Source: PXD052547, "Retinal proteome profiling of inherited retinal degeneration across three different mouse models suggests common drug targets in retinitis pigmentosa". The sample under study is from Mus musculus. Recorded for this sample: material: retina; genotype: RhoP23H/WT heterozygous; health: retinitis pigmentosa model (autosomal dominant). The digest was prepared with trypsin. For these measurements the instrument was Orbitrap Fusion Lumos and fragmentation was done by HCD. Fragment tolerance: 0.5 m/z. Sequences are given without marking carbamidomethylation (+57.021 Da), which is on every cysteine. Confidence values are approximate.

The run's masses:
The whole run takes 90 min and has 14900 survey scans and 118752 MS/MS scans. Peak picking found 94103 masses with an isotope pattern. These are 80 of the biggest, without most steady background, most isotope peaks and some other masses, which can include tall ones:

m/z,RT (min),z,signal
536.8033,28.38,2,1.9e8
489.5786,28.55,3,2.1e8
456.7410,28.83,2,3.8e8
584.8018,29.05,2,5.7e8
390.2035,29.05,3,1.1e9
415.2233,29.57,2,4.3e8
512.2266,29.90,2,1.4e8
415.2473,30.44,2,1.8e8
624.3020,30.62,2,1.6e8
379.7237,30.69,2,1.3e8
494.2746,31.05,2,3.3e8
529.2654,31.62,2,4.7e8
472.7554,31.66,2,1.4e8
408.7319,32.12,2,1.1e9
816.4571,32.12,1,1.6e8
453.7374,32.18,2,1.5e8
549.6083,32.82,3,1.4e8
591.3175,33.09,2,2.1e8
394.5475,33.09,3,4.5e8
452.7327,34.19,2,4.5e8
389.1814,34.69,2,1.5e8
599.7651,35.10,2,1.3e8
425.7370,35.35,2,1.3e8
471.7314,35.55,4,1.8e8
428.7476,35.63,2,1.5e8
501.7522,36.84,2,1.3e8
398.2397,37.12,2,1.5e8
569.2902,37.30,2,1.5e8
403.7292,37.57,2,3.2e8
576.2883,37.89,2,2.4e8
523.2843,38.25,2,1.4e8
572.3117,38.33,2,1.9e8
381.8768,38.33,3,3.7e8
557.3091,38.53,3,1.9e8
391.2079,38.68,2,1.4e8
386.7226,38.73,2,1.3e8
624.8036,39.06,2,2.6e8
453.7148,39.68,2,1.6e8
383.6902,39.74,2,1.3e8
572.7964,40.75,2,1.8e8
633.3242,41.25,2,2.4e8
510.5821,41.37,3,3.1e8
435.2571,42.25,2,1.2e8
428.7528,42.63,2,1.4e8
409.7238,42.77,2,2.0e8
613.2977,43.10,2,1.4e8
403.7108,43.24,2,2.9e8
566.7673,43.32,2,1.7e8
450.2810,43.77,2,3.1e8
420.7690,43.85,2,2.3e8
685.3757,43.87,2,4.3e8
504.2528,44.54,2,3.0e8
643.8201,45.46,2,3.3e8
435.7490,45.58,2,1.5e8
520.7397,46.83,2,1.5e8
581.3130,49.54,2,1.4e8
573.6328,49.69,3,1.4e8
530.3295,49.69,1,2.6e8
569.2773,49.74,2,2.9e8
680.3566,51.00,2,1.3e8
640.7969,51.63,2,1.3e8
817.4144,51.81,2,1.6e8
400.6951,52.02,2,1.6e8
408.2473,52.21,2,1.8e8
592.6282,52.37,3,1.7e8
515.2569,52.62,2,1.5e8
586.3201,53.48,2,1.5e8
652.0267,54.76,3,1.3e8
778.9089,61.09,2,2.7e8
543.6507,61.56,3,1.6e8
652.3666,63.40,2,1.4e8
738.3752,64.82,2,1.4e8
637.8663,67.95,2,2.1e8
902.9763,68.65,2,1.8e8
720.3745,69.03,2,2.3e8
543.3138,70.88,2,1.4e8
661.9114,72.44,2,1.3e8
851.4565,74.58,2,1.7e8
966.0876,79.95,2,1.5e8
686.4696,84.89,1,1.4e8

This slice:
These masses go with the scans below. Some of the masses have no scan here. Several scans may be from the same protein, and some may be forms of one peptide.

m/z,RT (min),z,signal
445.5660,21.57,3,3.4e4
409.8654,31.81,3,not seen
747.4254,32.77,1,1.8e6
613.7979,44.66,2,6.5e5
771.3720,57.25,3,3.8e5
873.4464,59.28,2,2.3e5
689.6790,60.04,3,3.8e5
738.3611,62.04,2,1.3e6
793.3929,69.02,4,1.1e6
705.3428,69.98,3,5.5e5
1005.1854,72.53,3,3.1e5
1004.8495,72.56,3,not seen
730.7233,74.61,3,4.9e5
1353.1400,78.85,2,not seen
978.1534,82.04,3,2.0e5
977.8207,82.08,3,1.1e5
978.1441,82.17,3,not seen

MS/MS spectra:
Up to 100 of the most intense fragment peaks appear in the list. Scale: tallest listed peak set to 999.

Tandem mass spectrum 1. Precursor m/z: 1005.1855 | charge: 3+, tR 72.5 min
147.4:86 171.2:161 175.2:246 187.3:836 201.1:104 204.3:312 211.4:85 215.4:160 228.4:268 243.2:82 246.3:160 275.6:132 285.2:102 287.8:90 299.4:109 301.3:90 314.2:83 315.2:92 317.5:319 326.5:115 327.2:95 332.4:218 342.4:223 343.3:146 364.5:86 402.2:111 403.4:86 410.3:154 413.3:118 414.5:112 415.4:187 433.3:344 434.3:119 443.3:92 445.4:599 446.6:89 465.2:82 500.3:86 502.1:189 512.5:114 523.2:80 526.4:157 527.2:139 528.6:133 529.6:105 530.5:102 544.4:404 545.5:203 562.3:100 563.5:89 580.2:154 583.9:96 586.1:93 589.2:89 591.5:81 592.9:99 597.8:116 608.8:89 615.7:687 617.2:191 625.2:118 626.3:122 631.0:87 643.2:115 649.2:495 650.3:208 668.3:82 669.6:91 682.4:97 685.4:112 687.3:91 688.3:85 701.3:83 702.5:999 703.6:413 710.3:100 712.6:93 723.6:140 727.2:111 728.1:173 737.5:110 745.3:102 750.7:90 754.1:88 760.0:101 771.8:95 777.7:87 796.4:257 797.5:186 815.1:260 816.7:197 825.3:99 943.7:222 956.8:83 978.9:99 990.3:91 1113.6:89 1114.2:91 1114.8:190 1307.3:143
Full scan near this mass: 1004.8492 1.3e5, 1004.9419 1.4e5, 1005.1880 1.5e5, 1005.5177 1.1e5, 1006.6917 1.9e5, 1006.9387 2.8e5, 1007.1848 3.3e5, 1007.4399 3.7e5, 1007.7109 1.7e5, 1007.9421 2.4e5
Leading candidate: VQNTSLEAIVQNASSDNQGIQLSAVQAAR as its M+1 isotope (prob. 0.90)
Protein: Importin subunit alpha-3 (Kpna4, O35343)
Ion assignments: 175.2 y1 | 246.3 y2 | 317.5 y3 | 445.4 y4 | 544.4 y5 | 615.7 y6 | 702.5 y7 | 943.7 y9 | 342.4 b3 | 443.3 b4 | 956.8 b9 | 228.4 b2 or y2-H2O | 703.6 y7 13C

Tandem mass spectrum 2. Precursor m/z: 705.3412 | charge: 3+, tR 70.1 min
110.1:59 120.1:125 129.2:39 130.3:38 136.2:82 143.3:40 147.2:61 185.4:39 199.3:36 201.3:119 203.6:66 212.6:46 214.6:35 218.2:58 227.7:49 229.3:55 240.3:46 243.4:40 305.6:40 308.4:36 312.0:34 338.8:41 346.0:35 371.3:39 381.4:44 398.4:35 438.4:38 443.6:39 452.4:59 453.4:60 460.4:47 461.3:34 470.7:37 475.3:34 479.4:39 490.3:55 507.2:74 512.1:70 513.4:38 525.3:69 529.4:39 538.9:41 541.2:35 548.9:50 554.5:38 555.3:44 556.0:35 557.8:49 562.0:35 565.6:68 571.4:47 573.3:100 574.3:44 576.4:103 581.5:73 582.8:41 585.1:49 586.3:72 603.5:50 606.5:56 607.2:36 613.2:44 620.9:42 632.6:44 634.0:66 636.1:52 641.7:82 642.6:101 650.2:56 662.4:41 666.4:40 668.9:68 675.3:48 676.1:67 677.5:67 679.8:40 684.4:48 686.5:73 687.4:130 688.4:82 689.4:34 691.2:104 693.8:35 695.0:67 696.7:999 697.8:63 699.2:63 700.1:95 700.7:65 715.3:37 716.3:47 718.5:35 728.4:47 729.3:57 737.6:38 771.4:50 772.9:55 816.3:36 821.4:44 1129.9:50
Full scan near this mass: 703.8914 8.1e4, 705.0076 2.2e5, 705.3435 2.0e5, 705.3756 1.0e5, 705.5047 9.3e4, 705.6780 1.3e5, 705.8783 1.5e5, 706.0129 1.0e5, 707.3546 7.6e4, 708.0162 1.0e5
Leading candidate: TTEQLIEAVNN(+0.98)GDFEAYAK (prob. 0.65) or TTEQLIEAVN(+0.98)NGDFEAYAK (prob. 0.20) or TTEQLIEAVNNGDFEAYAK as its M+1 isotope (prob. 0.15)
Protein: Calcium/calmodulin-dependent protein kinase type II subunit beta (Camk2b, P28652)
Ion assignments (top candidate): 147.2 y1 | 218.2 y2 | 381.4 y3 | 452.4 y4 | 581.5 y5 | 728.4 y6 | 460.4 b4 | 573.3 b5 | 686.5 b6 | 201.3 y2-NH3 | 641.7 y12-H2O++ or y12-NH3++ | 120.1 immonium F | 136.2 immonium Y | 574.3 b5 13C

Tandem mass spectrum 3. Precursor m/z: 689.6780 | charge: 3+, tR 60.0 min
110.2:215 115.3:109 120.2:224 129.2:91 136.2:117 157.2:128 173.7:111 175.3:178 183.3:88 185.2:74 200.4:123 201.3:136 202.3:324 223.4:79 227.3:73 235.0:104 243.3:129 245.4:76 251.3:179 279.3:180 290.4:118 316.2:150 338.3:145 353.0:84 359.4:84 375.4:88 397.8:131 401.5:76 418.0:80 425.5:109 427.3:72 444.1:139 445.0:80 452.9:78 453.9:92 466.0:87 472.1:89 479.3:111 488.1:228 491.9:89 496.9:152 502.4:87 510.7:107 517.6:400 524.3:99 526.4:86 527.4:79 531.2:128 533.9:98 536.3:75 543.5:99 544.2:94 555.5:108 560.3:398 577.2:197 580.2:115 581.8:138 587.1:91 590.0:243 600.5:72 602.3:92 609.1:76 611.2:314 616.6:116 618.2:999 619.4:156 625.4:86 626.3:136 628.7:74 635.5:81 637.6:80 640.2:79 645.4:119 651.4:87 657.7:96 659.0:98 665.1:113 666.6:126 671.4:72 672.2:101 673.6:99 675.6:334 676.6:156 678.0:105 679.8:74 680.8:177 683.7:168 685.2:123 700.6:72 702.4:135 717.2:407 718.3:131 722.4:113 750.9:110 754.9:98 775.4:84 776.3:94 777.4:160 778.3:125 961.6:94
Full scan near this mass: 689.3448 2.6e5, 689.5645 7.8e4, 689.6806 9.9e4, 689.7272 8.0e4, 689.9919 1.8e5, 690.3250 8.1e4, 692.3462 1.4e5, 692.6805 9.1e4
Leading candidate: SNPVHEIQSLDEVTNLDR as its M+1 isotope (prob. 0.85)
Protein: Endoplasmic reticulum resident protein 44 (Erp44, Q9D1Q6)
Ion assignments: 175.3 y1 | 517.6 y4 | 618.2 y5 | 717.2 y6 | 961.6 y8 | 645.4 y11++ | 777.4 b7 | 496.9 b9++ | 611.2 b11++ | 675.6 b12++ | 775.4 b14++ | 600.5 y5-H2O | 185.2 b2-NH3 | 202.3 b2 or y3++ | 683.7 precursor-H2O+++ | 110.2 immonium H | 619.4 y5 13C | 718.3 y6 13C

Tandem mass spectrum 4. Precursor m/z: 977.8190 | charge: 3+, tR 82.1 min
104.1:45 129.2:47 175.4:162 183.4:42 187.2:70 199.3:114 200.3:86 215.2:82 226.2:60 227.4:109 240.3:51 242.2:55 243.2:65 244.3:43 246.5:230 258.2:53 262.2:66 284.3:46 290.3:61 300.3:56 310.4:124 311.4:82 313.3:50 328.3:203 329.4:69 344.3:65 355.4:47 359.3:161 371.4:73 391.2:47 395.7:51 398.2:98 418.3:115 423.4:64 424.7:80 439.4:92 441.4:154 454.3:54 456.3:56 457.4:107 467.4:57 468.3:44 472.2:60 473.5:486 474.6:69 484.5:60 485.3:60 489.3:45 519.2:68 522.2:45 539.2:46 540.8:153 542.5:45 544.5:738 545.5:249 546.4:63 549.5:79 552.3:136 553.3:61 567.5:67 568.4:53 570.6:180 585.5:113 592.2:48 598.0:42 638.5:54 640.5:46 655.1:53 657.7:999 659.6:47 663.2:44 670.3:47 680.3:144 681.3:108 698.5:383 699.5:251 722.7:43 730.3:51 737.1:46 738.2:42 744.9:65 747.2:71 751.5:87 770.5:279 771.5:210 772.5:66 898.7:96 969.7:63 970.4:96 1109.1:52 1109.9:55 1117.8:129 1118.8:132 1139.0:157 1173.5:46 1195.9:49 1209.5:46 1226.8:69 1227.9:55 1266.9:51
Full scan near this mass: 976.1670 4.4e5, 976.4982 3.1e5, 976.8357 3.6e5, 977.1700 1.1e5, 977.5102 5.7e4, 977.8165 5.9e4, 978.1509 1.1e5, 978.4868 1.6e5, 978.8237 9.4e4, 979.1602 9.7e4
Leading candidate: LLTLEQPQGDSMMTCEQAQLLANLAR (prob. 0.99)
Protein: Catechol O-methyltransferase domain-containing protein 1 (Comtd1, Q8BIG7)
Ion assignments: 175.4 y1 | 246.5 y2 | 359.3 y3 | 473.5 y4 | 544.5 y5 | 657.7 y6 | 770.5 y7 | 898.7 y8 | 969.7 y9 | 1226.8 y11 | 1117.8 y20++ | 227.4 b2 | 328.3 b3 | 441.4 b4 | 570.6 b5 | 698.5 b6 | 640.5 y6-NH3 | 310.4 b3-H2O | 423.4 b4-H2O | 552.3 b5-H2O | 199.3 a2 | 104.1 immonium M | 474.6 y4 13C | 545.5 y5 13C | 553.3 b5-H2O 13C | 1227.9 y11 13C

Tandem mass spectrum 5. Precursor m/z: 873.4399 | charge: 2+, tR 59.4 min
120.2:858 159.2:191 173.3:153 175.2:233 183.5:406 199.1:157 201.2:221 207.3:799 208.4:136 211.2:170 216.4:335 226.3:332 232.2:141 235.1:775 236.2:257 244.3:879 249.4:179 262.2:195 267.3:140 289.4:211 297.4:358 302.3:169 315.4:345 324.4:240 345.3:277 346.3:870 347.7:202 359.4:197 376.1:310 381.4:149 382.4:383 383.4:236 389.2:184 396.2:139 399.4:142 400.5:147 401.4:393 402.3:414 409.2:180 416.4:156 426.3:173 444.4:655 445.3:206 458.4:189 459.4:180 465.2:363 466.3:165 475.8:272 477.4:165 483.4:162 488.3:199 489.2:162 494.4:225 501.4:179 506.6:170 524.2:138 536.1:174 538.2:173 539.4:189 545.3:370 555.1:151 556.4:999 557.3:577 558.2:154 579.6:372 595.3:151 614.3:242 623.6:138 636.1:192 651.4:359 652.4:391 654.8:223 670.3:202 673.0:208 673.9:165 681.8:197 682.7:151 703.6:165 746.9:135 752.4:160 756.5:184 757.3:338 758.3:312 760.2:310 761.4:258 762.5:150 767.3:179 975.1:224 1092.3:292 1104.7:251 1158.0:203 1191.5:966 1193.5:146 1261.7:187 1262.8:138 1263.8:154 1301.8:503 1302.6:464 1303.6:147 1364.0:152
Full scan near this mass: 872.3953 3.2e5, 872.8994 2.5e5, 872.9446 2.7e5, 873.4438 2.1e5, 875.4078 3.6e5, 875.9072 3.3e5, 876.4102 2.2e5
Leading candidate: VTNEPILAFSQ(+0.98)GSPER (prob. 0.85) or VTNEPILAFSQGSPER as its M+1 isotope (prob. 0.05)
Protein: Delta-1-pyrroline-5-carboxylate dehydrogenase, mitochondrial (Aldh4a1, Q8CHT0)
Ion assignments (top candidate): 175.2 y1 | 401.4 y3 | 488.3 y4 | 545.3 y5 | 201.2 b2 | 315.4 b3 | 444.4 b4 | 297.4 b3-H2O | 426.3 b4-H2O | 173.3 a2 | 416.4 a4 | 120.2 immonium F | 445.3 b4 13C

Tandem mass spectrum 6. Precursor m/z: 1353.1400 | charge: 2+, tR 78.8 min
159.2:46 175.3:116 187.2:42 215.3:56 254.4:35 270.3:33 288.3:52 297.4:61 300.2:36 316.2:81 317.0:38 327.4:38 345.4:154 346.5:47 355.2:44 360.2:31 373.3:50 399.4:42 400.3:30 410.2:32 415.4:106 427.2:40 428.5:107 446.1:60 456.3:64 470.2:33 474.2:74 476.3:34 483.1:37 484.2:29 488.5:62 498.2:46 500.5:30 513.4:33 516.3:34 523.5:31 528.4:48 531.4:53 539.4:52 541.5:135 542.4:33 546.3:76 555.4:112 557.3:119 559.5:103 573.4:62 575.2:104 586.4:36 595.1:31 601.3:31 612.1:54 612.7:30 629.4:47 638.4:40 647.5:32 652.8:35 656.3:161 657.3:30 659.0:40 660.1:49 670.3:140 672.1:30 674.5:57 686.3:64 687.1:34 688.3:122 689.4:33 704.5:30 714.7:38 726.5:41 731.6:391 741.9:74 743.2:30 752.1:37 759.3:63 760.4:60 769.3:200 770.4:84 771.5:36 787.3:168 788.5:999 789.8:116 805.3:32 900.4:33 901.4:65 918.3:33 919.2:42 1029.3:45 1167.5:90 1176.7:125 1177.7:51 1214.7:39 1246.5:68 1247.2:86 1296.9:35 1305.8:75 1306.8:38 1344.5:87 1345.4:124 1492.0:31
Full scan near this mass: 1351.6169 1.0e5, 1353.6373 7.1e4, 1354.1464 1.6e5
Leading candidate: ITGTN(+0.98)AEVMPAQWEFQIGPCEGIR (prob. 0.98)
Protein: Glutamine synthetase (Glul, P15105)
Ion assignments: 175.3 y1 | 288.3 y2 | 345.4 y3 | 731.6 y6 | 788.5 y7 | 1176.7 y10 | 1305.8 y11 | 1167.5 y20++ | 215.3 b2 | 373.3 b4 | 488.5 b5 | 559.5 b6 | 688.3 b7 | 787.3 b8 | 1214.7 b12 | 270.3 y2-H2O | 327.4 y3-H2O | 456.3 y4-H2O | 254.4 b3-H2O | 355.2 b4-H2O | 470.2 b5-H2O | 541.5 b6-H2O | 670.3 b7-H2O | 769.3 b8-H2O | 187.2 a2 | 531.4 a6 | 1344.5 precursor-H2O++ | 159.2 immonium W | 689.4 b7 13C | 770.4 b8-H2O 13C | 1177.7 y10 13C | 1306.8 y11 13C

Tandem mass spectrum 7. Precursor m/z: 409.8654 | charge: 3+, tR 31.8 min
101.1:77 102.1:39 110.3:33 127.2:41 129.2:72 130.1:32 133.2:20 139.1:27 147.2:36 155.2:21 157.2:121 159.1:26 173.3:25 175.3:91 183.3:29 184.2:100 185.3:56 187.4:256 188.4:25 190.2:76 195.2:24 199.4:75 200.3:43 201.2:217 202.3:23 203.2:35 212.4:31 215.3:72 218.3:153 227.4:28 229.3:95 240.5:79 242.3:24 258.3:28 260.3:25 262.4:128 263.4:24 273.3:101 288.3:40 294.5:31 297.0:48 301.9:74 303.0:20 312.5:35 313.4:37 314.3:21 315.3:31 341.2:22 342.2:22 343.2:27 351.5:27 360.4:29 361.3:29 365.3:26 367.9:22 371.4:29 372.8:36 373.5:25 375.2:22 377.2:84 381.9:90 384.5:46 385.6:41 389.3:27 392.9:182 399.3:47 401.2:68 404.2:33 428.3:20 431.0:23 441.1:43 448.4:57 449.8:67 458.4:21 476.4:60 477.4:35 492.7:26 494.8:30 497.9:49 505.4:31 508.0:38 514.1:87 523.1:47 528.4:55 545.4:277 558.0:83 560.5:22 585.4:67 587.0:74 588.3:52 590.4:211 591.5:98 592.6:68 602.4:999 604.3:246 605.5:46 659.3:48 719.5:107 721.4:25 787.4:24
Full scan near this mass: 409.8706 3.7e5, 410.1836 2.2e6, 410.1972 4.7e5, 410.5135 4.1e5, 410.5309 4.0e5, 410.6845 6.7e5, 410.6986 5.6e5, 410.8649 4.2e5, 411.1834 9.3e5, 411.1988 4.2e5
Leading candidate: SIEQSGMYGVR as its M+1 isotope (prob. 0.30)
Protein: Protein CEBPZOS (Cebpzos, Q8BTE5), if the peptide is right
Ion assignments: 175.3 y1 | 514.1 y9++ | 201.2 b2 | 458.4 b4 | 545.4 b5 | 273.3 b5++ | 602.4 b6 | 157.2 y1-H2O

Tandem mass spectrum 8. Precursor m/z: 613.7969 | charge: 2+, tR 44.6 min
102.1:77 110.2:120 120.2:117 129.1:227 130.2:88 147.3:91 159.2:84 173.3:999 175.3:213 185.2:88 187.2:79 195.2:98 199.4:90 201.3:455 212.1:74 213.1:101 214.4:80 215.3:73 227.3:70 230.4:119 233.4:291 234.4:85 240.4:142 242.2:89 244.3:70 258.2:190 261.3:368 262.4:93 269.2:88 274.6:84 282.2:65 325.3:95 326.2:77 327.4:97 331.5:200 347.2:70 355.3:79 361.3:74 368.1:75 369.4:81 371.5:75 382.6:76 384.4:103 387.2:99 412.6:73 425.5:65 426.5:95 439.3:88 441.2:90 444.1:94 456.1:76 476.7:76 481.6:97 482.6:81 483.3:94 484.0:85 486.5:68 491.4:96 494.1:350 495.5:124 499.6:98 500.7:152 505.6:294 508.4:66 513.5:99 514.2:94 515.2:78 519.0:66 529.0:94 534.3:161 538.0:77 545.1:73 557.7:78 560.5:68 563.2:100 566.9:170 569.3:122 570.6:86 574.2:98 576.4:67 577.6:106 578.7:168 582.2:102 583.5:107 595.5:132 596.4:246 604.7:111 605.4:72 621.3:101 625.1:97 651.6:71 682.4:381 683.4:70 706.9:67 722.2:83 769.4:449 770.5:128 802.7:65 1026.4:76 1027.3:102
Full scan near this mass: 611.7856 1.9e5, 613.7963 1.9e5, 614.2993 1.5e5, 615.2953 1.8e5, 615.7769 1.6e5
Leading candidate: SIEQSGMYGVR (prob. 0.99)
Protein: Protein CEBPZOS (Cebpzos, Q8BTE5)
Ion assignments: 175.3 y1 | 494.1 y4 | 682.4 y6 | 769.4 y7 | 570.6 y10++ | 201.3 b2 | 441.2 b4-NH3 | 173.3 a2 | 683.4 y6 13C | 770.5 y7 13C

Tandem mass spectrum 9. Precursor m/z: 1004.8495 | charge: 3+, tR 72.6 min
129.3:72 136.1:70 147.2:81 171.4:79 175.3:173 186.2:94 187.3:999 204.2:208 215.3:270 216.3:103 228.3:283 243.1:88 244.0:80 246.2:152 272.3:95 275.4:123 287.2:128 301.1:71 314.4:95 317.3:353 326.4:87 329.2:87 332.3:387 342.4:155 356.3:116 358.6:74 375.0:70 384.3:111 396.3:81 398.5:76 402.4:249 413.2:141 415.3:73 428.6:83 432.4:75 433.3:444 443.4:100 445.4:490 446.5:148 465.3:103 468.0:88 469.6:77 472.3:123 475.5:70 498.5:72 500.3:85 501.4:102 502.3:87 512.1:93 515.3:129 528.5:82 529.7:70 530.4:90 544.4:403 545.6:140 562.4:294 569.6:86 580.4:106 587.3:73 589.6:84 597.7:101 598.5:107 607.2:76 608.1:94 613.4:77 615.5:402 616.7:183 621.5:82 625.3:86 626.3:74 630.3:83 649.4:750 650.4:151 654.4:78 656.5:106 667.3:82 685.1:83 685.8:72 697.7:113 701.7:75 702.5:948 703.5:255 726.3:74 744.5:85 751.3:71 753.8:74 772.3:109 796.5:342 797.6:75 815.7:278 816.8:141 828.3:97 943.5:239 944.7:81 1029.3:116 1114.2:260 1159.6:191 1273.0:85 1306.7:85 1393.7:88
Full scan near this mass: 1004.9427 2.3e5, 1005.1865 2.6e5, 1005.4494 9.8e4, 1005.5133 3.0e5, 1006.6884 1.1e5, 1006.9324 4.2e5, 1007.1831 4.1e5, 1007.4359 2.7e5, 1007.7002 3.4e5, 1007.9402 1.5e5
Leading candidate: VQNTSLEAIVQNASSDNQGIQLSAVQAAR (prob. 0.99)
Protein: Importin subunit alpha-3 (Kpna4, O35343)
Ion assignments: 175.3 y1 | 246.2 y2 | 317.3 y3 | 445.4 y4 | 544.4 y5 | 615.5 y6 | 702.5 y7 | 815.7 y8 | 943.5 y9 | 621.5 y12++ | 1029.3 y20++ | 228.3 b2 | 342.4 b3 | 443.4 b4 | 530.4 b5 | 649.4 b12++ | 598.5 y6-NH3 | 314.4 a3 | 415.3 a4 | 744.5 a7 | 772.3 b7 or b15++ | 446.5 y4 13C | 703.5 y7 13C | 816.8 y8 13C | 944.7 y9 13C

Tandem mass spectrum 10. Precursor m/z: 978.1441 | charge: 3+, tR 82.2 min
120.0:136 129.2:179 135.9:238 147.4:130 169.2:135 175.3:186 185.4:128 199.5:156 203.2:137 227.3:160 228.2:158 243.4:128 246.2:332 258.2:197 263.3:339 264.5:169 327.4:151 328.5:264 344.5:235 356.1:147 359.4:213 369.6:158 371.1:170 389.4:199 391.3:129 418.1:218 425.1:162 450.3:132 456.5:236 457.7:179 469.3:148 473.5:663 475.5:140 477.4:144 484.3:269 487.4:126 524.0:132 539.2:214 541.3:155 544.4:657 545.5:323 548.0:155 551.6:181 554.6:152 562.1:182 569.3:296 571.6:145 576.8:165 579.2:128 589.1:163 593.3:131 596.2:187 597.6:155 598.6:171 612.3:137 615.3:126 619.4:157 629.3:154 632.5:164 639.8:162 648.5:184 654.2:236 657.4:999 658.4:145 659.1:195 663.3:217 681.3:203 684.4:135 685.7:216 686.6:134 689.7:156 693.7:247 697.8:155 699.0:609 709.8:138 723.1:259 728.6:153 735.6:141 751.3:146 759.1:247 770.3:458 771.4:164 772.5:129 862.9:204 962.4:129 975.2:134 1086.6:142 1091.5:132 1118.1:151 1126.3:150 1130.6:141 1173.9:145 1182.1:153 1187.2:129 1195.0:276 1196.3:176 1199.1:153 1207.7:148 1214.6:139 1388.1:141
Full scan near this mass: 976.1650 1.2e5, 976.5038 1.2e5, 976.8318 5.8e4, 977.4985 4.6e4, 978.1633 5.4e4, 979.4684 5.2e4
Leading candidate: LLTLEQ(+0.98)PQGDSMMTCEQAQLLANLAR (prob. 0.50) or LLTLEQPQGDSMMTCEQ(+0.98)AQLLANLAR (prob. 0.10) or LLTLEQPQ(+0.98)GDSMMTCEQAQLLANLAR (prob. 0.10) or LLTLEQPQGDSMMTCEQAQ(+0.98)LLANLAR (prob. 0.10)
Protein: Catechol O-methyltransferase domain-containing protein 1 (Comtd1, Q8BIG7), if the peptide is right
Ion assignments (top candidate): 175.3 y1 | 246.2 y2 | 359.4 y3 | 473.5 y4 | 544.4 y5 | 657.4 y6 | 770.3 y7 | 1182.1 y21++ | 227.3 b2 | 328.5 b3 | 1195.0 b21++ | 658.4 y6 13C | 771.4 y7 13C

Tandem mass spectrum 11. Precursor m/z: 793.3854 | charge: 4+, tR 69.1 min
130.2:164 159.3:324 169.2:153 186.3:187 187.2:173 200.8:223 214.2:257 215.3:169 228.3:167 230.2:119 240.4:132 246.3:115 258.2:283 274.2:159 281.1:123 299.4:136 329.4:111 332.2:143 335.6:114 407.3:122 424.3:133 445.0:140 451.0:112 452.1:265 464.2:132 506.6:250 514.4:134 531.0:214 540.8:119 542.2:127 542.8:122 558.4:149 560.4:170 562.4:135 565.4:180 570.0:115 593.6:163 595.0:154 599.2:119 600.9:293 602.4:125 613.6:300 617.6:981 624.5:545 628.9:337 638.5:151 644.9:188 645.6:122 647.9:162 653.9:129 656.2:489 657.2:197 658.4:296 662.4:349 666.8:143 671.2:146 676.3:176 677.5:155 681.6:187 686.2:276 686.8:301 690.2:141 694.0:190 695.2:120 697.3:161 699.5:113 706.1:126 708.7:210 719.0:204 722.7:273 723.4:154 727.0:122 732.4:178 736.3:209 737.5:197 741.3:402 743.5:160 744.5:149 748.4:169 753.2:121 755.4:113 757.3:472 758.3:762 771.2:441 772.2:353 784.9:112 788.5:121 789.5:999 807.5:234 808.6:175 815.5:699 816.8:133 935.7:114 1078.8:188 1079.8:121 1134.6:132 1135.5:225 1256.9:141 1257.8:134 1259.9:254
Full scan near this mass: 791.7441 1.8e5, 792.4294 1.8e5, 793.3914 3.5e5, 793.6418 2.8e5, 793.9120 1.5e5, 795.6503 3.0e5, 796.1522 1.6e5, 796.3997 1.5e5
Leading candidate: LLHSPHQNVCEQAVWALGN(+0.98)IIGDGPQCR (prob. 0.50) or LLHSPHQNVCEQ(+0.98)AVWALGNIIGDGPQCR (prob. 0.15) or LLHSPHQNVCEQAVWALGNIIGDGPQCR as its M+1 isotope (prob. 0.15) or LLHSPHQN(+0.98)VCEQAVWALGNIIGDGPQCR (prob. 0.05)
Protein: Importin subunit alpha-3 (Kpna4, O35343) (or a close relative)
Ion assignments (top candidate): 560.4 y4 | 617.6 y5 | 732.4 y6 | 407.3 b7++ | 658.4 b11++ | 758.3 b13++ | 807.5 b14++ | 624.5 b16+++ | 662.4 b17+++ | 1078.8 b19++ | 757.3 b20+++ | 159.3 immonium W

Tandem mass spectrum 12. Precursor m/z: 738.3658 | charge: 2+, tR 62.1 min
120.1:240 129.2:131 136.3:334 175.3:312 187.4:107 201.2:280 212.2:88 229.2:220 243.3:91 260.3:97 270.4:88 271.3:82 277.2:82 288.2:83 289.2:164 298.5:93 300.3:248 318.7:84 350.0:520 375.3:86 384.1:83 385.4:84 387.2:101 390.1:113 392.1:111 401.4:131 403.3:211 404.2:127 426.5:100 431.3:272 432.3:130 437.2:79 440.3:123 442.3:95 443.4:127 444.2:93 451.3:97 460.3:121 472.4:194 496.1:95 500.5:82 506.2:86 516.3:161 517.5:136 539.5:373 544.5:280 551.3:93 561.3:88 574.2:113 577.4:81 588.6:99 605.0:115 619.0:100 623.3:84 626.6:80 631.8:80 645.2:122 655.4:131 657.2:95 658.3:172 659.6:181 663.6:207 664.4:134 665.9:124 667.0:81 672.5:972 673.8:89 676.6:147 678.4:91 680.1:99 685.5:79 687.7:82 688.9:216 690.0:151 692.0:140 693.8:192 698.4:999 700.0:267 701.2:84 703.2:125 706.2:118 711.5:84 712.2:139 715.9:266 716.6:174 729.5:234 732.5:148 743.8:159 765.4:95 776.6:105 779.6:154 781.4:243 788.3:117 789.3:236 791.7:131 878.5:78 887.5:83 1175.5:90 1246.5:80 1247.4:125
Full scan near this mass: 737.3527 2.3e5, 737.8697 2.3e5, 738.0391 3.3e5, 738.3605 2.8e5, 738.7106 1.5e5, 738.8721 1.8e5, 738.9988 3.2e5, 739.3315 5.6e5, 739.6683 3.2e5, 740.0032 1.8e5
Leading candidate: MPACNIMLLGAQR as its M+1 isotope (prob. 0.55) or MPACNIMLLGAQ(+0.98)R (prob. 0.30)
Protein: U4/U6 small nuclear ribonucleoprotein Prp31 (Prpf31, Q8CCF0)
Ion assignments (top candidate): 175.3 y1 | 431.3 y4 | 544.5 y5 | 588.6 y10++ | 672.5 y12++ | 229.2 b2 | 300.3 b3 | 460.3 b4 | 442.3 b4-H2O | 201.2 a2

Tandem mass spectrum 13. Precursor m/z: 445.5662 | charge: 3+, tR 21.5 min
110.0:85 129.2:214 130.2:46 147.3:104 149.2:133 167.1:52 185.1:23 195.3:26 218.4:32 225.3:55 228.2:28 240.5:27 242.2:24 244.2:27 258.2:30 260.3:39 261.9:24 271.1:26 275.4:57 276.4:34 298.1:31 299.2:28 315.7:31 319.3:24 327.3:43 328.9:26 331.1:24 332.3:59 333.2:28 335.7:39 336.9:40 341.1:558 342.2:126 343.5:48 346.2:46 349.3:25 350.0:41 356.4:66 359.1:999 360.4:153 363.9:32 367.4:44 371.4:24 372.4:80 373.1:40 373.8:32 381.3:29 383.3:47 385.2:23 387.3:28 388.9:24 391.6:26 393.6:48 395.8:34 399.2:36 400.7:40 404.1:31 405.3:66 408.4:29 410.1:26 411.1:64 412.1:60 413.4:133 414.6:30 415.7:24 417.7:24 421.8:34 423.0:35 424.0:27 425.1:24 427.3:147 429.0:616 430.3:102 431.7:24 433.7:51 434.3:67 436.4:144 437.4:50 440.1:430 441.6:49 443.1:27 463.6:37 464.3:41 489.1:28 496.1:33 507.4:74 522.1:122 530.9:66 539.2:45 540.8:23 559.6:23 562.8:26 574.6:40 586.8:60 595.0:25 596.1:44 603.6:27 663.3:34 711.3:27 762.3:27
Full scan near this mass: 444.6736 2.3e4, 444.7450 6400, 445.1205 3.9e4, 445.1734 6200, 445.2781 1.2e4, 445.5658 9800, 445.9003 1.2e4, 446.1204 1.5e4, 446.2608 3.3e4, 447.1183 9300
Leading candidate: QETHQHLADKK (prob. 0.99)
Protein: Small ribosomal subunit protein uS5m (Mrps5, Q99N87)
Ion assignments: 147.3 y1 | 711.3 y6 | 359.1 b3 | 496.1 b4 | 129.2 y1-H2O | 341.1 b3-H2O | 429.0 b7-H2O++ | 522.1 b9-H2O++ or b9-NH3++ | 110.0 immonium H

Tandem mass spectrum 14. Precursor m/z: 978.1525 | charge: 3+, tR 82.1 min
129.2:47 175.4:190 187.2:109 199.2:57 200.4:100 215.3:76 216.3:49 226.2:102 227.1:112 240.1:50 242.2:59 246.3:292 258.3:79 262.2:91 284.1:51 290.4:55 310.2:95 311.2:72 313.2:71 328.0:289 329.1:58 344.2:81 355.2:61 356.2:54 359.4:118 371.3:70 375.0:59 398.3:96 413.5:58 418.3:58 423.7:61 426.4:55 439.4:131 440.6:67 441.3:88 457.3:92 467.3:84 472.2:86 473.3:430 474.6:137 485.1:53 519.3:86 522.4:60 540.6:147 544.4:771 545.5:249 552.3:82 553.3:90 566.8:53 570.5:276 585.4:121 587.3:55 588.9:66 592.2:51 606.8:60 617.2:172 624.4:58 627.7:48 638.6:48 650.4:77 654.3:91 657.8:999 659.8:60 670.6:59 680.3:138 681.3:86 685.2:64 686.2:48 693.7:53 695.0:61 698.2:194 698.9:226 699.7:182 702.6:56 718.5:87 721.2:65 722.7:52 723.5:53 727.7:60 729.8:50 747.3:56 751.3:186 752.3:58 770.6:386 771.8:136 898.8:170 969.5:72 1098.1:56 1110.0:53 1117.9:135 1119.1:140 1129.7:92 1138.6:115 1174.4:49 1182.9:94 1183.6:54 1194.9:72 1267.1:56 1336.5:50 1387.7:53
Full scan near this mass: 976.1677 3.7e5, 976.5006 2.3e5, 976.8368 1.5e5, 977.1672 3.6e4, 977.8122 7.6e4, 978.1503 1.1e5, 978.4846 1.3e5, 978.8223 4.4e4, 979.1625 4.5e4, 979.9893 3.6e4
Leading candidate: LLTLEQPQGDSMMTCEQAQLLANLAR as its M+1 isotope (prob. 0.75) or LLTLEQPQ(+0.98)GDSMMTCEQAQLLANLAR (prob. 0.10) or LLTLEQPQGDSMMTCEQ(+0.98)AQLLANLAR (prob. 0.05)
Protein: Catechol O-methyltransferase domain-containing protein 1 (Comtd1, Q8BIG7)
Ion assignments (top candidate): 175.4 y1 | 246.3 y2 | 359.4 y3 | 473.3 y4 | 544.4 y5 | 657.8 y6 | 770.6 y7 | 898.8 y8 | 1117.9 y20++ | 227.1 b2 | 441.3 b4 | 570.5 b5 | 1182.9 b11 | 1194.9 b21++ | 310.2 b3-H2O | 199.2 a2 | 545.5 y5 13C | 771.8 y7 13C

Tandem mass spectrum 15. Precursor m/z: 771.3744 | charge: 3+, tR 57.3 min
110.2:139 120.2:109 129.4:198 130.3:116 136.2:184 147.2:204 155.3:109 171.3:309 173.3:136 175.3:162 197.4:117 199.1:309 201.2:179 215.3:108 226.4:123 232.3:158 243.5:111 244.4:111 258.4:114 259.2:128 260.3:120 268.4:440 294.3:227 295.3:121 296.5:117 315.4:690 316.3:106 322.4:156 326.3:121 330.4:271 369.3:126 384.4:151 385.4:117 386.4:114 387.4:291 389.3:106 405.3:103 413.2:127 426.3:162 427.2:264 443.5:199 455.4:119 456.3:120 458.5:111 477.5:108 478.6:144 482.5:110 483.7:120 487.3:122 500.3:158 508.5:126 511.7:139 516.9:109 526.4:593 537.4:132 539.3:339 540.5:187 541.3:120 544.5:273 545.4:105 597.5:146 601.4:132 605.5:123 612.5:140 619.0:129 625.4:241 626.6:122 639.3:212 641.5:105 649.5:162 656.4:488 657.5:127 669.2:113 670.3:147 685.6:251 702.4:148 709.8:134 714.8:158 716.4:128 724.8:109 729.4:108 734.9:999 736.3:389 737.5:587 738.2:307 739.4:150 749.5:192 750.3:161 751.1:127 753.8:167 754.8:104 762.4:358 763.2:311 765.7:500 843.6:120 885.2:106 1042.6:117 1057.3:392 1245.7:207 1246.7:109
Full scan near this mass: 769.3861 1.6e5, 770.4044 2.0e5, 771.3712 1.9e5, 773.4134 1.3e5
Leading candidate: TPSGNVWVTHEEMENLTAPAK as its M+1 isotope (prob. 0.85)
Protein: Liprin-alpha-2 (Ppfia2, Q8BSS9)
Ion assignments: 147.2 y1 | 315.4 y3 | 487.3 y5 | 843.6 y8 | 685.6 y12++ | 736.3 y13++ | 1057.3 y19++ | 737.5 y20+++ | 199.1 b2 | 734.9 b13++ | 539.3 b6-NH3 | 171.3 a2 | 110.2 immonium H

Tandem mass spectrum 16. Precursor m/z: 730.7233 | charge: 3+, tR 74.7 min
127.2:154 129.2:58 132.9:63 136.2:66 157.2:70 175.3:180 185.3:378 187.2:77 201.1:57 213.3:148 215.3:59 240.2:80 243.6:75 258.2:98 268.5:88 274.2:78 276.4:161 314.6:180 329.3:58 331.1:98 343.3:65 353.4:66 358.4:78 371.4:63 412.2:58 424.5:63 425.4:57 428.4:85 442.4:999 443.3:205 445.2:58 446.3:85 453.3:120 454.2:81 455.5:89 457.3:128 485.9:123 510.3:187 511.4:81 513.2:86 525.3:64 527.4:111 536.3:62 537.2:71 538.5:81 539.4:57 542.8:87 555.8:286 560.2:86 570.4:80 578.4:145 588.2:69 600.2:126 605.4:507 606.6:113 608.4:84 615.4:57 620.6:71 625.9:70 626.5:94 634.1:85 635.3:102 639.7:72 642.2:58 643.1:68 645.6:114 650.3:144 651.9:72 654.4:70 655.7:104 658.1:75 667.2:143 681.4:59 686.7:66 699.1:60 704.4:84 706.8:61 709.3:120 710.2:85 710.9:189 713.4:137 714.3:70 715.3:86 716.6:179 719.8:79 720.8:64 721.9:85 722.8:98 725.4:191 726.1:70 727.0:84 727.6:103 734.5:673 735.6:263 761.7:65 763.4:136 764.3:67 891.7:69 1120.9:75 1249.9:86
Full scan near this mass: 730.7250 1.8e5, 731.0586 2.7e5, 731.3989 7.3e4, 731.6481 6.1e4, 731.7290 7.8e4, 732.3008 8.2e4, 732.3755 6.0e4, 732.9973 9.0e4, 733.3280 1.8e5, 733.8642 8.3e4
Leading candidate: LAEQIATLCATLK(+43.01)EYPAVR (prob. 0.90)
Protein: Syntaxin-binding protein 1 (Stxbp1, O08599)
Ion assignments: 175.3 y1 | 274.2 y2 | 605.4 y5 | 734.5 y6 | 185.3 b2 | 626.5 b6 | 727.6 b7 | 716.6 y6-H2O | 608.4 b6-H2O | 442.4 y4 or b4 | 527.4 a5 or b10-H2O++ | 136.2 immonium Y | 606.6 y5 13C | 735.6 y6 13C

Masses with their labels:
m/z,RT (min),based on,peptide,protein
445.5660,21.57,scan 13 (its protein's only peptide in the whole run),QETHQHLADKK,Mrps5 (rests on one peptide)
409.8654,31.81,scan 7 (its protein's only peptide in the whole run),SIEQSGMYGVR as its M+1 isotope (only a guess),"Cebpzos, if the peptide is right (rests on one peptide)"
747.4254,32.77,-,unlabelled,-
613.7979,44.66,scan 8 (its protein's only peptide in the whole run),SIEQSGMYGVR,Cebpzos (rests on one peptide)
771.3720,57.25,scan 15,TPSGNVWVTHEEMENLTAPAK as its M+1 isotope,Ppfia2
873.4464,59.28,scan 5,VTNEPILAFSQ(+0.98)GSPER,Aldh4a1
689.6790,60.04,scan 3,SNPVHEIQSLDEVTNLDR as its M+1 isotope,Erp44
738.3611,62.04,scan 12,MPACNIMLLGAQR as its M+1 isotope (uncertain),Prpf31
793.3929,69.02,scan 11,LLHSPHQNVCEQAVWALGN(+0.98)IIGDGPQCR (modification uncertain),Kpna4 (or a close relative)
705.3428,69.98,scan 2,TTEQLIEAVNN(+0.98)GDFEAYAK (modification uncertain),Camk2b
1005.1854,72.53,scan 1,VQNTSLEAIVQNASSDNQGIQLSAVQAAR as its M+1 isotope,Kpna4
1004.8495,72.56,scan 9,VQNTSLEAIVQNASSDNQGIQLSAVQAAR,Kpna4
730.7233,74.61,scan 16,LAEQIATLCATLK(+43.01)EYPAVR,Stxbp1
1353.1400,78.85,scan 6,ITGTN(+0.98)AEVMPAQWEFQIGPCEGIR,Glul
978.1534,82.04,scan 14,LLTLEQPQGDSMMTCEQAQLLANLAR as its M+1 isotope (modification uncertain),Comtd1
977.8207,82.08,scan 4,LLTLEQPQGDSMMTCEQAQLLANLAR,Comtd1
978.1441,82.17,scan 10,LLTLEQ(+0.98)PQGDSMMTCEQAQLLANLAR (only a guess),"Comtd1, if the peptide is right"

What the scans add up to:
- Scans 1, 9 and 11: 2 peptides of Importin subunit alpha-3 (Kpna4, O35343). These scans cover residues 68-96 and 165-192 of its 521 residues. 1 of the peptides could also come from a close relative.